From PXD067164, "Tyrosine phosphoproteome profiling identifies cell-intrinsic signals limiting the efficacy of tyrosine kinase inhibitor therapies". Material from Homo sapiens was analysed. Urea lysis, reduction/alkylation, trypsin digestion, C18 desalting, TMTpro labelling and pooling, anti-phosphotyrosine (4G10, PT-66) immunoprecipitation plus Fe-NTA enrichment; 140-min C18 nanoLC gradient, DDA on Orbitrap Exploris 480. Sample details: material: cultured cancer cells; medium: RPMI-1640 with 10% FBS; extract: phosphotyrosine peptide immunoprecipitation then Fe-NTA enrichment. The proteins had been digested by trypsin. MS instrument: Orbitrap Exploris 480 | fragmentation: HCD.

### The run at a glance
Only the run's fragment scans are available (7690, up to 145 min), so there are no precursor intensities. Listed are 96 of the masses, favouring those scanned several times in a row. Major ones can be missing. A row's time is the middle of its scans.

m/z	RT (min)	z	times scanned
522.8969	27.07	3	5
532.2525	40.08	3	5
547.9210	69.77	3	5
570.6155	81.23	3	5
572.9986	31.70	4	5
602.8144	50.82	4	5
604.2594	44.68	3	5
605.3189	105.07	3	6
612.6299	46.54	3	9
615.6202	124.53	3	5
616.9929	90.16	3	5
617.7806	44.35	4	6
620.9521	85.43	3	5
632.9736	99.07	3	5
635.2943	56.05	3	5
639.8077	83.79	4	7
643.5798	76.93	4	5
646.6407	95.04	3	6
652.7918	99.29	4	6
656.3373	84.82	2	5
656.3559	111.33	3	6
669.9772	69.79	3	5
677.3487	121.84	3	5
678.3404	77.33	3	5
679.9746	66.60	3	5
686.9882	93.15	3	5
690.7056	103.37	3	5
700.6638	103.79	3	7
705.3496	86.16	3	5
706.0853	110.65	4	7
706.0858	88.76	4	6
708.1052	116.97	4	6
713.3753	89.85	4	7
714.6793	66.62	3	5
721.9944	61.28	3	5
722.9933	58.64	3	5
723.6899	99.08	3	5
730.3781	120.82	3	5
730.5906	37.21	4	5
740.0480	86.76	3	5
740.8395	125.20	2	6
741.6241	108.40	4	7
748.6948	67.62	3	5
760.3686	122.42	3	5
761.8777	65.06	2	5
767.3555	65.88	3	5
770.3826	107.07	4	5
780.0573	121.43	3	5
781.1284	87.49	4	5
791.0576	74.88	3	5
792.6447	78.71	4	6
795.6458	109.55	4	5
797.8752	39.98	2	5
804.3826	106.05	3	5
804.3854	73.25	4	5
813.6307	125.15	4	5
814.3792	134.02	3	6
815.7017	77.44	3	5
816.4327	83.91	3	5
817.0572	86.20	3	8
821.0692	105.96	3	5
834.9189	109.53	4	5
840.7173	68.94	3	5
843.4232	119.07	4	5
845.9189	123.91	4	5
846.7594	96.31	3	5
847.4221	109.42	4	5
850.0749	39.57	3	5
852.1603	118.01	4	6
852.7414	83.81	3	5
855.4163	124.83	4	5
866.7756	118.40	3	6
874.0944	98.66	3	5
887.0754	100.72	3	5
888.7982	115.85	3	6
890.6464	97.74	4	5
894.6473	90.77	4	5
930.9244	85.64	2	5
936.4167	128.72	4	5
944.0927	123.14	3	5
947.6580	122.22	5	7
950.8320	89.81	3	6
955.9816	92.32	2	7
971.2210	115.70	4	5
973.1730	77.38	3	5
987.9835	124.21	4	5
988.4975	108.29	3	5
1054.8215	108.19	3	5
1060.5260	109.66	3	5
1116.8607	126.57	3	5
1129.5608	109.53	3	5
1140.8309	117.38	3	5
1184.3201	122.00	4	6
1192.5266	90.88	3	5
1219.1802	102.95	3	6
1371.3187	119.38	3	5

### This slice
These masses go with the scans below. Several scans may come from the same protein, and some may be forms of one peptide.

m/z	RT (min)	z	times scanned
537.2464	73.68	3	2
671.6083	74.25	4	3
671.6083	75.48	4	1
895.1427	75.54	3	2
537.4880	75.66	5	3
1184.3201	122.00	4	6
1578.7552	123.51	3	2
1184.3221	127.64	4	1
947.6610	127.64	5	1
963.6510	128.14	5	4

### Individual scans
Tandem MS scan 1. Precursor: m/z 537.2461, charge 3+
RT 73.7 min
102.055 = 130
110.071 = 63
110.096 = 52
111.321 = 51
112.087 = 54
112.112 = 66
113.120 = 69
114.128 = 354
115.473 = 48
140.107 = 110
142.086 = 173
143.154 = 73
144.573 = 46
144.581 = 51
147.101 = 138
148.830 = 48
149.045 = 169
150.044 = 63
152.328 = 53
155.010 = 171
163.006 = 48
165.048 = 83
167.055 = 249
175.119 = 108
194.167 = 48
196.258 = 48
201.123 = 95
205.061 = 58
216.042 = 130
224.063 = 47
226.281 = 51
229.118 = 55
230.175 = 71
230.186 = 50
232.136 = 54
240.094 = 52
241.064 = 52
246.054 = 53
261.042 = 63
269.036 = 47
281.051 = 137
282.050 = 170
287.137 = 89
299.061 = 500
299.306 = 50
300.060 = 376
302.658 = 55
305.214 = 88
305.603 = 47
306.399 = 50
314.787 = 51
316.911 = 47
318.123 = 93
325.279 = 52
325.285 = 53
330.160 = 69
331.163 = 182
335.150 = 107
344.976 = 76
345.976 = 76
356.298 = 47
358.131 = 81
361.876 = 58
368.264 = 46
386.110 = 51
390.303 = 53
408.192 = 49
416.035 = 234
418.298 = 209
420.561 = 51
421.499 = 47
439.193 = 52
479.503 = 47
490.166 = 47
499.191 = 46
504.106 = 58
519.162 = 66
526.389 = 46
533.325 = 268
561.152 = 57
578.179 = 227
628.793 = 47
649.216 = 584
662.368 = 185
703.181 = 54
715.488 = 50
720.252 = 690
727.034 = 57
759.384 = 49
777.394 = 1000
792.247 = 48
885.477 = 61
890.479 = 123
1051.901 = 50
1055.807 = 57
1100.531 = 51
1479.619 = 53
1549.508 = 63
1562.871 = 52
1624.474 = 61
Rank 1: (+304.21)-LDEDLAAY(+79.97)C(+57.02)R
Posterior probability: 99%
Source protein: 2',3'-cyclic-nucleotide 3'-phosphodiesterase (CNP, P09543)
Interpreted peaks: 175.119 is y1, 335.150 is y2, 578.179 is y3, 649.216 is y4, 720.252 is y5, 418.298 is b1, 533.325 is b2, 662.368 is b3, 777.394 is b4, 890.479 is b5, 318.123 is y2-17, 561.152 is y3-17, 759.384 is b4-18, 390.303 is a1, 386.110 is internal AAY(+79.97), 499.191 is internal LAAY(+79.97), 102.055 is imm. E, 112.087 is imm. R-17, 216.042 is imm. Y(ph), 305.214 is tag ion

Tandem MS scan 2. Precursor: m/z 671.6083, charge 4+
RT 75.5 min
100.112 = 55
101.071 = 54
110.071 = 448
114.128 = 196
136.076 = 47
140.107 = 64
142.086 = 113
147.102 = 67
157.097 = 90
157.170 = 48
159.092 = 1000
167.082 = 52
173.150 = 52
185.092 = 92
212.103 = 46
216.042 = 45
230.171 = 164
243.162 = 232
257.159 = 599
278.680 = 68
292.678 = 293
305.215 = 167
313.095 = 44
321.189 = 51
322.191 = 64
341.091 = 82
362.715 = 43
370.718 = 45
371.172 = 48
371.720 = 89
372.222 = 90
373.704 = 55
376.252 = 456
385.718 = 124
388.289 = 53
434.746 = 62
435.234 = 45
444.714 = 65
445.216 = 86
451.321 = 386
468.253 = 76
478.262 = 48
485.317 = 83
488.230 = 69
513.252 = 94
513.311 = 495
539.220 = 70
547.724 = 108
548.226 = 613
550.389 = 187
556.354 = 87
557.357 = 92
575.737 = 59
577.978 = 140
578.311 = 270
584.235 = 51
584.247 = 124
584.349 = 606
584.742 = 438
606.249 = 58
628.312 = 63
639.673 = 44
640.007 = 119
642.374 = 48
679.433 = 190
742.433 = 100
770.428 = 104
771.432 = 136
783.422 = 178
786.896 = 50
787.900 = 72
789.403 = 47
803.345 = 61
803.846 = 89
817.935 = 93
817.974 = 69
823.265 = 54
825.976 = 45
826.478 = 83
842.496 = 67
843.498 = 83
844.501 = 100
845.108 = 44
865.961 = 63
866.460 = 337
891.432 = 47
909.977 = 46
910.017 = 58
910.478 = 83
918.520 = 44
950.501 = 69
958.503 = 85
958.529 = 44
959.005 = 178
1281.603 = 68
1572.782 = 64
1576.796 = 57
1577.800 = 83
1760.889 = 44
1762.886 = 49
Rank 1: (+304.21)-AHAWPSPY(+79.97)K(+304.21)DYEVK(+304.21)
Posterior probability: 75%
Other contenders: (+304.21)-AHAWPS(+79.97)PYK(+304.21)DYEVK(+304.21) - 15%
The site of the modification is ambiguous.
Source protein: Retinoic acid-induced protein 3 (GPRC5A, Q8NFJ5)
Interpreted peaks (best match): 451.321 is y1, 550.389 is y2, 679.433 is y3, 842.496 is y4, 376.252 is b1, 513.311 is b2, 257.159 is b2^2+, 584.349 is b3, 292.678 is b3^2+, 770.428 is b4, 385.718 is b4^2+, 485.317 is a2, 556.354 is a3, 742.433 is a4, 371.172 is internal WPS, 110.071 is imm. H, 136.076 is imm. Y, 159.092 is imm. W, 216.042 is imm. Y(ph), 305.215 is tag ion

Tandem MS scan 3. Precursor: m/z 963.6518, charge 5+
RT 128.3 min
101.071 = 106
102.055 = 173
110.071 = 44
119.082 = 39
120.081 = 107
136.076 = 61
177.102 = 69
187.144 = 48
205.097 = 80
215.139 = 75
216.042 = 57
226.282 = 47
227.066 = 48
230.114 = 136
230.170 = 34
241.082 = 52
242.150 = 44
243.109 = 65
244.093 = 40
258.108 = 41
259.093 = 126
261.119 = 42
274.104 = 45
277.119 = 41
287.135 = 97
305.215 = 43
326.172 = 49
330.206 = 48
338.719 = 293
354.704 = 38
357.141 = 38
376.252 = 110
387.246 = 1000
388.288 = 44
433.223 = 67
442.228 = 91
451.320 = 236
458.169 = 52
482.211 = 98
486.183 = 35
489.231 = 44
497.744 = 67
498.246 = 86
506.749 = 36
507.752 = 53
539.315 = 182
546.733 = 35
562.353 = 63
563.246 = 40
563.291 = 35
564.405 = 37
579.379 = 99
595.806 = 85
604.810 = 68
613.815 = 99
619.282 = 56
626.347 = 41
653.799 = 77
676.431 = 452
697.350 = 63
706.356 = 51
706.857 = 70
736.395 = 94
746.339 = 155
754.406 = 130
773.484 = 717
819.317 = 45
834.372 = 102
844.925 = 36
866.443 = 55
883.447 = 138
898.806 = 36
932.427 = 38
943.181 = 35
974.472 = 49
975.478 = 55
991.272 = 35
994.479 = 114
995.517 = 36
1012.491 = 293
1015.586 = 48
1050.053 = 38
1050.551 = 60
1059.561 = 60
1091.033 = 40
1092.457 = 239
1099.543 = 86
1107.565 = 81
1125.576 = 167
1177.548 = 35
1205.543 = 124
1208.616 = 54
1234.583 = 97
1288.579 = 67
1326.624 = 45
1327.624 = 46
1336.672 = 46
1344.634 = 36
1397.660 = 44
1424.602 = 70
Rank 1: (+304.21)-AYSQEEIT(+79.97)QGFEETGDTLYAPY(+79.97)STHFQLQNQPPQK(+304.21)
Posterior probability: 30%
Other contenders: (+304.21)-AYSQEEIT(+79.97)QGFEETGDTLY(+79.97)APYSTHFQLQNQPPQK(+304.21) - 25%; (+304.21)-AYSQEEITQGFEETGDTLY(+79.97)APY(+79.97)STHFQLQNQPPQK(+304.21) - 5%; (+304.21)-AYSQEEIT(+79.97)QGFEETGDTLYAPYST(+79.97)HFQLQNQPPQK(+304.21) - 5%
The site of the modification is ambiguous.
Source protein: Retinoic acid-induced protein 3 (GPRC5A, Q8NFJ5), if the peptide is right
Interpreted peaks (best match): 451.320 is y1, 579.379 is y2, 676.431 is y3, 338.719 is y3^2+, 773.484 is y4, 387.246 is y4^2+, 1015.586 is y6, 376.252 is b1, 539.315 is b2, 626.347 is b3, 754.406 is b4, 883.447 is b5, 1012.491 is b6, 1125.576 is b7, 562.353 is y2-17, 330.206 is y3-17^2+, 736.395 is b4-18, 994.479 is b6-18, 1107.565 is b7-18, 1208.616 is b8-98, 1288.579 is b8-18, 1336.672 is b9-98, 177.102 is internal GF-28, 187.144 is internal TL-28, 205.097 is internal GF, 215.139 is internal TL, 230.114 is internal QE-28, 241.082 is internal EE-18, 242.150 is internal QL, 243.109 is internal QN, 258.108 is internal QE, 259.093 is internal EE, 274.104 is internal TGD, 277.119 is internal FE, 101.071 is imm. Q, 102.055 is imm. E, 110.071 is imm. H, 120.081 is imm. F, 136.076 is imm. Y, 216.042 is imm. Y(ph), 305.215 is tag ion

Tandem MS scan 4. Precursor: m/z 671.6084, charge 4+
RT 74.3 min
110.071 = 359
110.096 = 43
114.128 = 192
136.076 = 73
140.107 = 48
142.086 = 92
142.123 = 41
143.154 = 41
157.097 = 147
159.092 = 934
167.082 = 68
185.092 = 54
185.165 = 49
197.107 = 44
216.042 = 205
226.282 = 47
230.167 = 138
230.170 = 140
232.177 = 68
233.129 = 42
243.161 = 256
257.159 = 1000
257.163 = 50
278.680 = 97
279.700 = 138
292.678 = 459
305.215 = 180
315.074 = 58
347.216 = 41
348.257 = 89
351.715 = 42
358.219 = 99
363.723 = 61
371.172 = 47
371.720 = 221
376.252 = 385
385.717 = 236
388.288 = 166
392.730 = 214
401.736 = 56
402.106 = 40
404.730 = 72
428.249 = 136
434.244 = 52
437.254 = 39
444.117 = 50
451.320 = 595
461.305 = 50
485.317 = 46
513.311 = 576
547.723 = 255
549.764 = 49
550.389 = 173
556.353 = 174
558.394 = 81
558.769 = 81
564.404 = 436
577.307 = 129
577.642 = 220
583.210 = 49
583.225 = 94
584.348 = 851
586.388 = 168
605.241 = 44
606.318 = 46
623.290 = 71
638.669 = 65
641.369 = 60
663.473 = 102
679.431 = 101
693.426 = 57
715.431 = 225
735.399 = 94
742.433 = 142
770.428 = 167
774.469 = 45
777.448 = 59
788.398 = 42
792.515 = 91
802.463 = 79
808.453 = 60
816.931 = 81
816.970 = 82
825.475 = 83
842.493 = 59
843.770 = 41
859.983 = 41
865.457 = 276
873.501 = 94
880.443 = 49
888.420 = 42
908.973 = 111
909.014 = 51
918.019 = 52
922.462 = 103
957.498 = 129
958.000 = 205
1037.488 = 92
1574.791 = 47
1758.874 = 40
Rank 1: (+304.21)-AHAWPSPYK(+304.21)DY(+79.97)EVK(+304.21)
Posterior probability: 98%
Source protein: Retinoic acid-induced protein 3 (GPRC5A, Q8NFJ5)
Interpreted peaks: 451.320 is y1, 550.389 is y2, 679.431 is y3, 922.462 is y4, 1037.488 is y5, 735.399 is y6^2+, 816.931 is y7^2+, 865.457 is y8^2+, 577.307 is y8^3+, 908.973 is y9^2+, 606.318 is y9^3+, 957.498 is y10^2+, 638.669 is y10^3+, 376.252 is b1, 513.311 is b2, 257.159 is b2^2+, 584.348 is b3, 292.678 is b3^2+, 770.428 is b4, 385.717 is b4^2+, 434.244 is b5^2+, 348.257 is a1, 485.317 is a2, 556.353 is a3, 742.433 is a4, 157.097 is internal PS-28, 167.082 is internal PS-18, 185.092 is internal PS, 371.172 is internal WPS, 693.426 is internal PYK(+304.21), 808.453 is internal PYK(+304.21)D, 110.071 is imm. H, 136.076 is imm. Y, 159.092 is imm. W, 216.042 is imm. Y(ph), 305.215 is tag ion, 577.642 is y8^3+ iso1, 958.000 is y10^2+ iso1

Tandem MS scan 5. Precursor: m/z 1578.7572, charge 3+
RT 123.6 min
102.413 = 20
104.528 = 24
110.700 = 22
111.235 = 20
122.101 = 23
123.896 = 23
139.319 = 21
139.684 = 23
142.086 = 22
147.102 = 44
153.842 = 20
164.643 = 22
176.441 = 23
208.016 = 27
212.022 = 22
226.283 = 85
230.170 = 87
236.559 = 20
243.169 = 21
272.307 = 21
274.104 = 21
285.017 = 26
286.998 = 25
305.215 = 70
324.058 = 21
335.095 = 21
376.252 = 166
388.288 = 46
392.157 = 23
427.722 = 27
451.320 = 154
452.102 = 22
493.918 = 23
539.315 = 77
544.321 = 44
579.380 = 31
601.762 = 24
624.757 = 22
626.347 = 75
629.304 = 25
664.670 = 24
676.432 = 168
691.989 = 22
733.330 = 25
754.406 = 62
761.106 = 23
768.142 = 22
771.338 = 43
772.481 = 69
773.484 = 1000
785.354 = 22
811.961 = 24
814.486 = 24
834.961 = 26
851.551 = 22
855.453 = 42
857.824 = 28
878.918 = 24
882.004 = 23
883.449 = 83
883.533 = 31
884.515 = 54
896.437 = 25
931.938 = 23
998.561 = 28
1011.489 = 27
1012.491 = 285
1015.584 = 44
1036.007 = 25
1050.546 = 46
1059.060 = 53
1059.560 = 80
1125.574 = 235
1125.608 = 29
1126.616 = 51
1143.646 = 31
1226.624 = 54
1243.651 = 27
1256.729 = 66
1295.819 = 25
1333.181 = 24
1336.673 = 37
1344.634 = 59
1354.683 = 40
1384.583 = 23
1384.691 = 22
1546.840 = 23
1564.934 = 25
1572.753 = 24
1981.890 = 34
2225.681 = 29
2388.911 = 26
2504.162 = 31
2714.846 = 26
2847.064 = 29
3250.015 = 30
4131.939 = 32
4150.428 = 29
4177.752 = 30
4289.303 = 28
Rank 1: (+304.21)-AYSQEEITQGFEETGDTLY(+79.97)APYSTHFQLQNQPPQK(+304.21)
Posterior probability: 80%
Other contenders: (+304.21)-AYSQEEITQGFEET(+79.97)GDTLYAPYSTHFQLQNQPPQK(+304.21) - 10%; (+304.21)-AYSQEEITQGFEETGDT(+79.97)LYAPYSTHFQLQNQPPQK(+304.21) - 10%
The site of the modification is ambiguous.
Source protein: Retinoic acid-induced protein 3 (GPRC5A, Q8NFJ5)
Interpreted peaks (best match): 451.320 is y1, 579.380 is y2, 676.432 is y3, 773.484 is y4, 1015.584 is y6, 1143.646 is y7, 1256.729 is y8, 834.961 is y11^2+, 1059.060 is y15^2+, 376.252 is b1, 539.315 is b2, 626.347 is b3, 754.406 is b4, 883.449 is b5, 1012.491 is b6, 1125.574 is b7, 1226.624 is b8, 1354.683 is b9, 884.515 is y5-17, 998.561 is y6-17, 1126.616 is y7-17, 1050.546 is y15-17^2+, 1336.673 is b9-18, 855.453 is a5, 1572.753 is precursor-18^3+, 274.104 is internal TGD, 733.330 is internal PYSTHF, 305.215 is tag ion, 1059.560 is y15^2+ iso1

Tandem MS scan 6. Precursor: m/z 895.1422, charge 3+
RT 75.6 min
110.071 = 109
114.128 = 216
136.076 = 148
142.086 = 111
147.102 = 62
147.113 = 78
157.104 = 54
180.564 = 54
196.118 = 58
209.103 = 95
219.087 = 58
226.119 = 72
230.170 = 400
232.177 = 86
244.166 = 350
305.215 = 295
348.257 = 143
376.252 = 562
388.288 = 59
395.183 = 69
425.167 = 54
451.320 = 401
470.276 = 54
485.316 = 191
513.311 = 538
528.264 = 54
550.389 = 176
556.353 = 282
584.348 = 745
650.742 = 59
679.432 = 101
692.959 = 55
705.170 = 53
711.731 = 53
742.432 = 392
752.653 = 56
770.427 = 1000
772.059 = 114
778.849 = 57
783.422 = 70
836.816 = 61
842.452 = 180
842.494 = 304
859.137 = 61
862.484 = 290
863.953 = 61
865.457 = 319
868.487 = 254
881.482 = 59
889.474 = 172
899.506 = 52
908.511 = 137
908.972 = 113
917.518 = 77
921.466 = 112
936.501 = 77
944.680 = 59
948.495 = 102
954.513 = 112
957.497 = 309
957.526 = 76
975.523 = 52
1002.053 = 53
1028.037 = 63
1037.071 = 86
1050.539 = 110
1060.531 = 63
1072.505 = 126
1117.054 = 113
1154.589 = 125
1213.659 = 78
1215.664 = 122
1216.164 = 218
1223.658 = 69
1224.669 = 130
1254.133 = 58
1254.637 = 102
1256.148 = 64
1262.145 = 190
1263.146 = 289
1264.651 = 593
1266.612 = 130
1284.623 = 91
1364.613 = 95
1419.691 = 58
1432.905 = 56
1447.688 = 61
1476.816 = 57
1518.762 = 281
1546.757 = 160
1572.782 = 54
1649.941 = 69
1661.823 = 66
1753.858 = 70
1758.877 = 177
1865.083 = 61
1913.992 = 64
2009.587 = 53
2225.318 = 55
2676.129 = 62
Same neutral mass as scan 4, in a different charge state. A modification may sit on another residue here, which would move the fragments between the two sites. Shared peaks include that scan's b3, b4, y1, y2, y3, y8^2+, y9^2+ and y10^2+.
Rank 1: (+304.21)-AHAWPSPY(+79.97)K(+304.21)DYEVK(+304.21)
Posterior probability: 99%
Source protein: Retinoic acid-induced protein 3 (GPRC5A, Q8NFJ5)
Interpreted peaks: 451.320 is y1, 550.389 is y2, 679.432 is y3, 842.494 is y4, 957.526 is y5, 865.457 is y8^2+, 908.972 is y9^2+, 1913.992 is y10, 957.497 is y10^2+, 1050.539 is y11^2+, 1154.589 is y13^2+, 376.252 is b1, 513.311 is b2, 584.348 is b3, 770.427 is b4, 954.513 is b6, 863.953 is b9^2+, 921.466 is b10^2+, 1117.054 is b13^2+, 948.495 is y10-18^2+, 936.501 is b6-18, 348.257 is a1, 485.316 is a2, 556.353 is a3, 742.432 is a4, 862.484 is precursor-98^3+, 889.474 is precursor-17^3+, 209.103 is internal HA, 395.183 is internal HAW, 1072.505 is internal PSPY(+79.97)K(+304.21)D, 110.071 is imm. H, 136.076 is imm. Y, 305.215 is tag ion

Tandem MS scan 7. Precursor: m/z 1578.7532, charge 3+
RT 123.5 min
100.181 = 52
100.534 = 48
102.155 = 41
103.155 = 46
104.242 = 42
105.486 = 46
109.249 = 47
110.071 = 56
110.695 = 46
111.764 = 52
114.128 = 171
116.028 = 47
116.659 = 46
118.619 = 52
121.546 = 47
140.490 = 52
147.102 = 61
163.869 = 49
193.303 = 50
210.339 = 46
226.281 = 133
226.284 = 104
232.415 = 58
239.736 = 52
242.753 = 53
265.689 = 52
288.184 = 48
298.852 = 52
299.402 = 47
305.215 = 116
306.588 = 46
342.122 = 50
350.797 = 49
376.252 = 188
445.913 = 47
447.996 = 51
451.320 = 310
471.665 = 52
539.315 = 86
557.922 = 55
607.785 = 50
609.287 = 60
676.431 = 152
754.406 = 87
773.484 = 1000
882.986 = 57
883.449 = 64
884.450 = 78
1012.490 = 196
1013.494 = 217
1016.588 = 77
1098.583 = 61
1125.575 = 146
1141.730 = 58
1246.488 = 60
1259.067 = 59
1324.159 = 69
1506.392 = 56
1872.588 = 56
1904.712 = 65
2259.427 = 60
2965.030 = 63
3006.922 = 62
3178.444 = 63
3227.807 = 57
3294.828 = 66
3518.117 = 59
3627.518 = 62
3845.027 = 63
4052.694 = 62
Rank 1: (+304.21)-AYSQEEITQGFEETGDTLYAPY(+79.97)STHFQLQNQPPQK(+304.21)
Posterior probability: 35%
Other contenders: (+304.21)-AYSQEEITQGFEETGDTLY(+79.97)APYSTHFQLQNQPPQK(+304.21) - 30%; (+304.21)-AYSQEEITQGFEETGDTLYAPYST(+79.97)HFQLQNQPPQK(+304.21) - 5%
The site of the modification is ambiguous.
Source protein: Retinoic acid-induced protein 3 (GPRC5A, Q8NFJ5), if the peptide is right
Interpreted peaks (best match): 451.320 is y1, 676.431 is y3, 773.484 is y4, 376.252 is b1, 539.315 is b2, 754.406 is b4, 883.449 is b5, 1012.490 is b6, 1125.575 is b7, 110.071 is imm. H, 305.215 is tag ion, 1013.494 is b6 iso1

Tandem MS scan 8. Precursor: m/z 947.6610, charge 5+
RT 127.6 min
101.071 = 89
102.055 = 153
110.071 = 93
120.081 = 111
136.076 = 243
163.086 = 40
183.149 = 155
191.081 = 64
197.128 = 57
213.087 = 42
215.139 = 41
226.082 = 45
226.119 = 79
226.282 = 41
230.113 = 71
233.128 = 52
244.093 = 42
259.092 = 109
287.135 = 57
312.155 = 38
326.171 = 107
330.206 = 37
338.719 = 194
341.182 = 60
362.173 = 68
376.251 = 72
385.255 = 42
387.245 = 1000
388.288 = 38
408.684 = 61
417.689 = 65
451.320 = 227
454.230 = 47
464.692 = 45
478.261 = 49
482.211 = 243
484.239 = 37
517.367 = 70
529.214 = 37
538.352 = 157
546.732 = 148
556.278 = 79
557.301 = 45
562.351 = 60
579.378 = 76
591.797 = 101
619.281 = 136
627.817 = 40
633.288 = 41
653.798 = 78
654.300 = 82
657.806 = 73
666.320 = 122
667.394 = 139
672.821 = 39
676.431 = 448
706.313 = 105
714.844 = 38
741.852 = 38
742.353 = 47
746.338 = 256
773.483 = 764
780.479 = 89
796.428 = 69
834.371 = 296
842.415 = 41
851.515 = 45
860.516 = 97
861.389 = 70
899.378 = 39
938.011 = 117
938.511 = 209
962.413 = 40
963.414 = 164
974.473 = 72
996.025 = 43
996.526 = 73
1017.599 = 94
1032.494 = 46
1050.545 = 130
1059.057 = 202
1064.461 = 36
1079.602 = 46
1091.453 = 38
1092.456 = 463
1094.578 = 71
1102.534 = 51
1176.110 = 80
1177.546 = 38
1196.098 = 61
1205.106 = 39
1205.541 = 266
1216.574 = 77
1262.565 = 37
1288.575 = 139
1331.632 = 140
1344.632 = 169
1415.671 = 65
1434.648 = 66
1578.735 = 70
Rank 1: (+304.21)-AY(+79.97)SQEEITQGFEETGDTLYAPYSTHFQLQNQPPQK(+304.21)
Posterior probability: 90%
Source protein: Retinoic acid-induced protein 3 (GPRC5A, Q8NFJ5)
Interpreted peaks: 451.320 is y1, 579.378 is y2, 676.431 is y3, 338.719 is y3^2+, 773.483 is y4, 387.245 is y4^2+, 1059.057 is y15^2+, 1094.578 is y16^2+, 1176.110 is y17^2+, 376.251 is b1, 619.281 is b2, 706.313 is b3, 834.371 is b4, 963.414 is b5, 1092.456 is b6, 1205.541 is b7, 1434.648 is b9, 562.351 is y2-17, 330.206 is y3-17^2+, 1050.545 is y15-17^2+, 1288.575 is b8-18, 1064.461 is a6, 1177.546 is a7, 197.128 is internal IT-18, 215.139 is internal IT, 226.119 is internal QP, 230.113 is internal TQ, 259.092 is internal EE, 287.135 is internal TQG, 101.071 is imm. Q, 102.055 is imm. E, 110.071 is imm. H, 120.081 is imm. F, 136.076 is imm. Y

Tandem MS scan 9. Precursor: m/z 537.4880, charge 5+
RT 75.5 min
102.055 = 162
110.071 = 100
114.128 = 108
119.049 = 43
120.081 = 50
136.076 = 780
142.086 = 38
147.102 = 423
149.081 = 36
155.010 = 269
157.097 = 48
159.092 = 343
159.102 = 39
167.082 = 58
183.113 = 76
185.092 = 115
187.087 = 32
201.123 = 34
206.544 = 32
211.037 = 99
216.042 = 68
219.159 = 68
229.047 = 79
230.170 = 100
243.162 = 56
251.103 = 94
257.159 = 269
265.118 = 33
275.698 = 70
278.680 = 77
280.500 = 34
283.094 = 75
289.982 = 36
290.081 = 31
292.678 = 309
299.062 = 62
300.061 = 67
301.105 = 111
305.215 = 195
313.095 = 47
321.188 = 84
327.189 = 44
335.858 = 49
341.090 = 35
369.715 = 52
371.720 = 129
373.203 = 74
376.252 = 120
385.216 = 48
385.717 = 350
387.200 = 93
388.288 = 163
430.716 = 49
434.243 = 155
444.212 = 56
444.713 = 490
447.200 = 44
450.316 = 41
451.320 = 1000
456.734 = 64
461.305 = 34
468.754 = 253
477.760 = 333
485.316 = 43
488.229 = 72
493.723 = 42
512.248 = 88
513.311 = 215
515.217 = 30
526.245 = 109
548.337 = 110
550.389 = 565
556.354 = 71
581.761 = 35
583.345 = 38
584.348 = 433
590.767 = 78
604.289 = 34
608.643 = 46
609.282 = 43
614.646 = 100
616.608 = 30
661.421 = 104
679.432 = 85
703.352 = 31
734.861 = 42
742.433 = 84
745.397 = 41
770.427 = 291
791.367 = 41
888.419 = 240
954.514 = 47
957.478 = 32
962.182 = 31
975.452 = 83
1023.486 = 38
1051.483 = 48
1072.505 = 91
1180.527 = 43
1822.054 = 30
Same neutral mass as scan 4, in a different charge state. A modification may sit on another residue here, which would move the fragments between the two sites. Shared peaks include that scan's b3, b3^2+, b4, b4^2+, b5^2+, y1, y2 and y3.
Rank 1: (+304.21)-AHAWPSPY(+79.97)K(+304.21)DYEVK(+304.21)
Posterior probability: 55%
Other contenders: (+304.21)-AHAWPSPYK(+304.21)DY(+79.97)EVK(+304.21) - 40%
The site of the modification is ambiguous.
Source protein: Retinoic acid-induced protein 3 (GPRC5A, Q8NFJ5)
Interpreted peaks (best match): 451.320 is y1, 550.389 is y2, 275.698 is y2^2+, 679.432 is y3, 376.252 is b1, 513.311 is b2, 257.159 is b2^2+, 584.348 is b3, 292.678 is b3^2+, 770.427 is b4, 385.717 is b4^2+, 434.243 is b5^2+, 954.514 is b6, 477.760 is b6^2+, 614.646 is b10^3+, 661.421 is y3-18, 468.754 is b6-18^2+, 485.316 is a2, 556.354 is a3, 742.433 is a4, 157.097 is internal PS-28, 167.082 is internal PS-18, 185.092 is internal PS, 313.095 is internal PY(+79.97)-28, 341.090 is internal PY(+79.97), 548.337 is internal K(+304.21)D, 791.367 is internal Y(+79.97)K(+304.21)D, 888.419 is internal PY(+79.97)K(+304.21)D, 957.478 is internal PSPY(+79.97)K(+304.21), 1051.483 is internal PY(+79.97)K(+304.21)DY, 1072.505 is internal PSPY(+79.97)K(+304.21)D, 1180.527 is internal PY(+79.97)K(+304.21)DYE, 102.055 is imm. E, 110.071 is imm. H, 136.076 is imm. Y, 159.092 is imm. W, 216.042 is imm. Y(ph), 305.215 is tag ion

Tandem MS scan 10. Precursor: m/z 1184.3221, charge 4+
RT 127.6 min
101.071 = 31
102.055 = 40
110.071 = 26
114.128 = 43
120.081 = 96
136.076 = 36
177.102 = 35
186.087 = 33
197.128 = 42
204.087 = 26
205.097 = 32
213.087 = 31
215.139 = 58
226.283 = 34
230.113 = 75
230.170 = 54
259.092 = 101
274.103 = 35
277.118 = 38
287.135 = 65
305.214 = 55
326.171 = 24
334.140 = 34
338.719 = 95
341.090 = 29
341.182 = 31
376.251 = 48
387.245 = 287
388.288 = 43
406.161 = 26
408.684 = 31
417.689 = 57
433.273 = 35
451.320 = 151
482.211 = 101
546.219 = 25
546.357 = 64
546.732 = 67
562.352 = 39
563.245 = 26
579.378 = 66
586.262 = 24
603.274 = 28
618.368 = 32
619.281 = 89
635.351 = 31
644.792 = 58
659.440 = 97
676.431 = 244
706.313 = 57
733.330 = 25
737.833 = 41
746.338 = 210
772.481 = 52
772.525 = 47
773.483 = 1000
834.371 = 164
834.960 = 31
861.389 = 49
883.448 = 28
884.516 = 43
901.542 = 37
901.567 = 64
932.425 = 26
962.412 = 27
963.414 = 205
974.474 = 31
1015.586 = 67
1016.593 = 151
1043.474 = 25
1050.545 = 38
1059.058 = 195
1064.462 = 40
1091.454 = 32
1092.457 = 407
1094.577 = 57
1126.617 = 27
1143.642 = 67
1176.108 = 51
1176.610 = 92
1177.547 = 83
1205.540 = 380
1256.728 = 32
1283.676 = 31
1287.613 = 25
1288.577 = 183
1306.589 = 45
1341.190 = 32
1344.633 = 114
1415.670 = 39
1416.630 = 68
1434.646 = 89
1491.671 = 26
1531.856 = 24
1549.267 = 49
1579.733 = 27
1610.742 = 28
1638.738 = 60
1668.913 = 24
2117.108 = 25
Same neutral mass as scan 8, at another charge and at about the same time. Recurring here: that scan's y2, y3, y3^2+, y4, y4^2+, y15^2+, y16^2+ and y17^2+.
Rank 1: (+304.21)-AY(+79.97)SQEEITQGFEETGDTLYAPYSTHFQLQNQPPQK(+304.21)
Posterior probability: 99%
Source protein: Retinoic acid-induced protein 3 (GPRC5A, Q8NFJ5)
Interpreted peaks: 451.320 is y1, 579.378 is y2, 676.431 is y3, 338.719 is y3^2+, 773.483 is y4, 387.245 is y4^2+, 901.542 is y5, 1015.586 is y6, 1143.642 is y7, 1256.728 is y8, 1531.856 is y10, 1668.913 is y11, 834.960 is y11^2+, 2117.108 is y15, 1059.058 is y15^2+, 1094.577 is y16^2+, 1176.108 is y17^2+, 376.251 is b1, 619.281 is b2, 706.313 is b3, 834.371 is b4, 963.414 is b5, 1092.457 is b6, 1205.540 is b7, 1306.589 is b8, 1434.646 is b9, 1491.671 is b10, 1638.738 is b11, 562.352 is y2-17, 884.516 is y5-17, 1126.617 is y7-17, 1050.545 is y15-17^2+, 1288.577 is b8-18, 1416.630 is b9-18, 1064.462 is a6, 1177.547 is a7, 1610.742 is a11, 177.102 is internal GF-28, 186.087 is internal QG, 197.128 is internal IT-18, 205.097 is internal GF, 215.139 is internal IT, 230.113 is internal TQ, 259.092 is internal EE, 274.103 is internal TGD, 277.118 is internal FE, 287.135 is internal TQG, 334.140 is internal GFE, 406.161 is internal FEE, 586.262 is internal PYSTH, 733.330 is internal PYSTHF, 101.071 is imm. Q, 102.055 is imm. E, 110.071 is imm. H, 120.081 is imm. F, 136.076 is imm. Y, 305.214 is tag ion, 1176.610 is y17^2+ iso1

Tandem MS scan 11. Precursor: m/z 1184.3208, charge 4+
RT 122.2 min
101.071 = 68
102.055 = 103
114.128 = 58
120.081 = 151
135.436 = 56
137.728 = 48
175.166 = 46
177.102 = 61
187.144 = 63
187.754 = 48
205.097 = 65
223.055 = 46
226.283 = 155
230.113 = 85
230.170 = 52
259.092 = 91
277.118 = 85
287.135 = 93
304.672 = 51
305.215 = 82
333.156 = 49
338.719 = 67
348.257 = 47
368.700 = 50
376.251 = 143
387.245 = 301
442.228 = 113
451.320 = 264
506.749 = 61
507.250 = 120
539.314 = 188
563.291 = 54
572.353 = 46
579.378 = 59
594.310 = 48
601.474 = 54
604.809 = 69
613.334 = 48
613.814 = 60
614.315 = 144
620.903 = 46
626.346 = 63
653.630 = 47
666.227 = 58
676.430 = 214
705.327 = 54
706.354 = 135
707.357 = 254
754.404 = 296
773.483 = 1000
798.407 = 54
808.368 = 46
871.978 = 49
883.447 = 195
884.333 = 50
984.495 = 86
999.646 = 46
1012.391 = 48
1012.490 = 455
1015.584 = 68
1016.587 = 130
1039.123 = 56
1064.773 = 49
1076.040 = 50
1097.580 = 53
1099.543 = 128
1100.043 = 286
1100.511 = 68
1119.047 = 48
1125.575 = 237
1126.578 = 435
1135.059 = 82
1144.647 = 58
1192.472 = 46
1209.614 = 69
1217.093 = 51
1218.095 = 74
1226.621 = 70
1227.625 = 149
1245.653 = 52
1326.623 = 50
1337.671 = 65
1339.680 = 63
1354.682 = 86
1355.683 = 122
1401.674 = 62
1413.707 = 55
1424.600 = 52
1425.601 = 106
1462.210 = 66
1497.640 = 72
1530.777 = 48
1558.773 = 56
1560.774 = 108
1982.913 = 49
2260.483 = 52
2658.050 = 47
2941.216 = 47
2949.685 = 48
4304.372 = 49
Rank 1: (+304.21)-AYSQEEITQGFEETGDTLYAPY(+79.97)STHFQLQNQPPQK(+304.21)
Posterior probability: 45%
Other contenders: (+304.21)-AYSQEEITQGFEETGDTLY(+79.97)APYSTHFQLQNQPPQK(+304.21) - 35%
The site of the modification is ambiguous.
Source protein: Retinoic acid-induced protein 3 (GPRC5A, Q8NFJ5), if the peptide is right
Interpreted peaks (best match): 451.320 is y1, 579.378 is y2, 676.430 is y3, 338.719 is y3^2+, 773.483 is y4, 387.245 is y4^2+, 1015.584 is y6, 376.251 is b1, 539.314 is b2, 626.346 is b3, 754.404 is b4, 883.447 is b5, 1012.490 is b6, 1125.575 is b7, 1226.621 is b8, 1354.682 is b9, 1558.773 is b11, 348.257 is a1, 984.495 is a6, 1097.580 is a7, 1530.777 is a11, 287.135 is internal TQG, 333.156 is internal QGF, 666.227 is internal PY(+79.97)STH, 101.071 is imm. Q, 102.055 is imm. E, 120.081 is imm. F, 305.215 is tag ion, 1355.683 is b9 iso1

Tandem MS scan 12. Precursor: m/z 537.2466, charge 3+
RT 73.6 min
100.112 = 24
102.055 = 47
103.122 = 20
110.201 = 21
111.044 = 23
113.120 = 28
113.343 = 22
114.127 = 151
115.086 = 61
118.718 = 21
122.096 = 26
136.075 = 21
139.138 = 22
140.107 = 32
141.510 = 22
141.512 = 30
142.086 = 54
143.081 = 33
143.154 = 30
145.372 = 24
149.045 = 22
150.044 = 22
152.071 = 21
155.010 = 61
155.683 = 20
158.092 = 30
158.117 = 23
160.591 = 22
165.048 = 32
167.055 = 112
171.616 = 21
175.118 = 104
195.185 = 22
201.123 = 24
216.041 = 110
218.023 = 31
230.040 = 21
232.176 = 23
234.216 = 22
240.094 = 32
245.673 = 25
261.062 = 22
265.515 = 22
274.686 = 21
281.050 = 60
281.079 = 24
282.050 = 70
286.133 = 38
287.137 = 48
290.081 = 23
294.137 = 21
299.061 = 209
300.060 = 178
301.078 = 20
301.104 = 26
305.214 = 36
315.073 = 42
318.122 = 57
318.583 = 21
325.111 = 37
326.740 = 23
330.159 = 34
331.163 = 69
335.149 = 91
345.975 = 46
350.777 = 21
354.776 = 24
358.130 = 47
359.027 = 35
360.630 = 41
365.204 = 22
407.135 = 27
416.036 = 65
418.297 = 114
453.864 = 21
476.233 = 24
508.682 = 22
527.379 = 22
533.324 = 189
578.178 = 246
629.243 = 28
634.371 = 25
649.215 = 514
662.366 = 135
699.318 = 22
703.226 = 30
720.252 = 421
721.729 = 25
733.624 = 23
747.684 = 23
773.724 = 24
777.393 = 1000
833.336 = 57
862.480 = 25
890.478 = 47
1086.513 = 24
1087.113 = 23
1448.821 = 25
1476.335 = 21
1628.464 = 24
The same precursor as scan 1 and at about the same time. Recurring here: scan 1's b3, b4, b5, y1, y2, y3, y4 and y5.
Rank 1: (+304.21)-LDEDLAAY(+79.97)C(+57.02)R
Posterior probability: 99%
Source protein: 2',3'-cyclic-nucleotide 3'-phosphodiesterase (CNP, P09543)
Interpreted peaks: 175.118 is y1, 335.149 is y2, 578.178 is y3, 649.215 is y4, 325.111 is y4^2+, 720.252 is y5, 360.630 is y5^2+, 833.336 is y6, 418.297 is b1, 533.324 is b2, 662.366 is b3, 777.393 is b4, 890.478 is b5, 158.092 is y1-17, 318.122 is y2-17, 281.079 is y3-17^2+, 703.226 is y5-17, 634.371 is a3, 862.480 is a5, 115.086 is internal AA-28, 143.081 is internal AA, 315.073 is internal AY(+79.97), 102.055 is imm. E, 136.075 is imm. Y, 216.041 is imm. Y(ph), 305.214 is tag ion

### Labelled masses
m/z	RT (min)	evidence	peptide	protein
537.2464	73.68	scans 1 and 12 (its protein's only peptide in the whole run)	(+304.21)-LDEDLAAY(+79.97)C(+57.02)R	CNP (rests on one peptide)
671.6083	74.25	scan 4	(+304.21)-AHAWPSPYK(+304.21)DY(+79.97)EVK(+304.21)	GPRC5A
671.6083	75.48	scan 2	(+304.21)-AHAWPSPY(+79.97)K(+304.21)DYEVK(+304.21) (site uncertain)	GPRC5A
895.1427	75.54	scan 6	(+304.21)-AHAWPSPY(+79.97)K(+304.21)DYEVK(+304.21)	GPRC5A
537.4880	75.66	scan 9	(+304.21)-AHAWPSPY(+79.97)K(+304.21)DYEVK(+304.21) (site uncertain)	GPRC5A
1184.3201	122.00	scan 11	(+304.21)-AYSQEEITQGFEETGDTLYAPY(+79.97)STHFQLQNQPPQK(+304.21) (only a guess)	GPRC5A, if the peptide is right
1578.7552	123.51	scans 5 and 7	(+304.21)-AYSQEEITQGFEETGDTLY(+79.97)APYSTHFQLQNQPPQK(+304.21) (site uncertain)	GPRC5A
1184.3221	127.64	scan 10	(+304.21)-AY(+79.97)SQEEITQGFEETGDTLYAPYSTHFQLQNQPPQK(+304.21)	GPRC5A
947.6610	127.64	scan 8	(+304.21)-AY(+79.97)SQEEITQGFEETGDTLYAPYSTHFQLQNQPPQK(+304.21)	GPRC5A
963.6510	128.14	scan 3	(+304.21)-AYSQEEIT(+79.97)QGFEETGDTLYAPY(+79.97)STHFQLQNQPPQK(+304.21) (only a guess)	GPRC5A, if the peptide is right

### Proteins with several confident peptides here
- Scans 2, 4, 5, 6, 8, 9 and 10: 2 peptides of Retinoic acid-induced protein 3 (GPRC5A, Q8NFJ5). These scans cover residues 299-333 and 340-353 of its 357 residues. Scans 3, 7 and 11 may belong here too.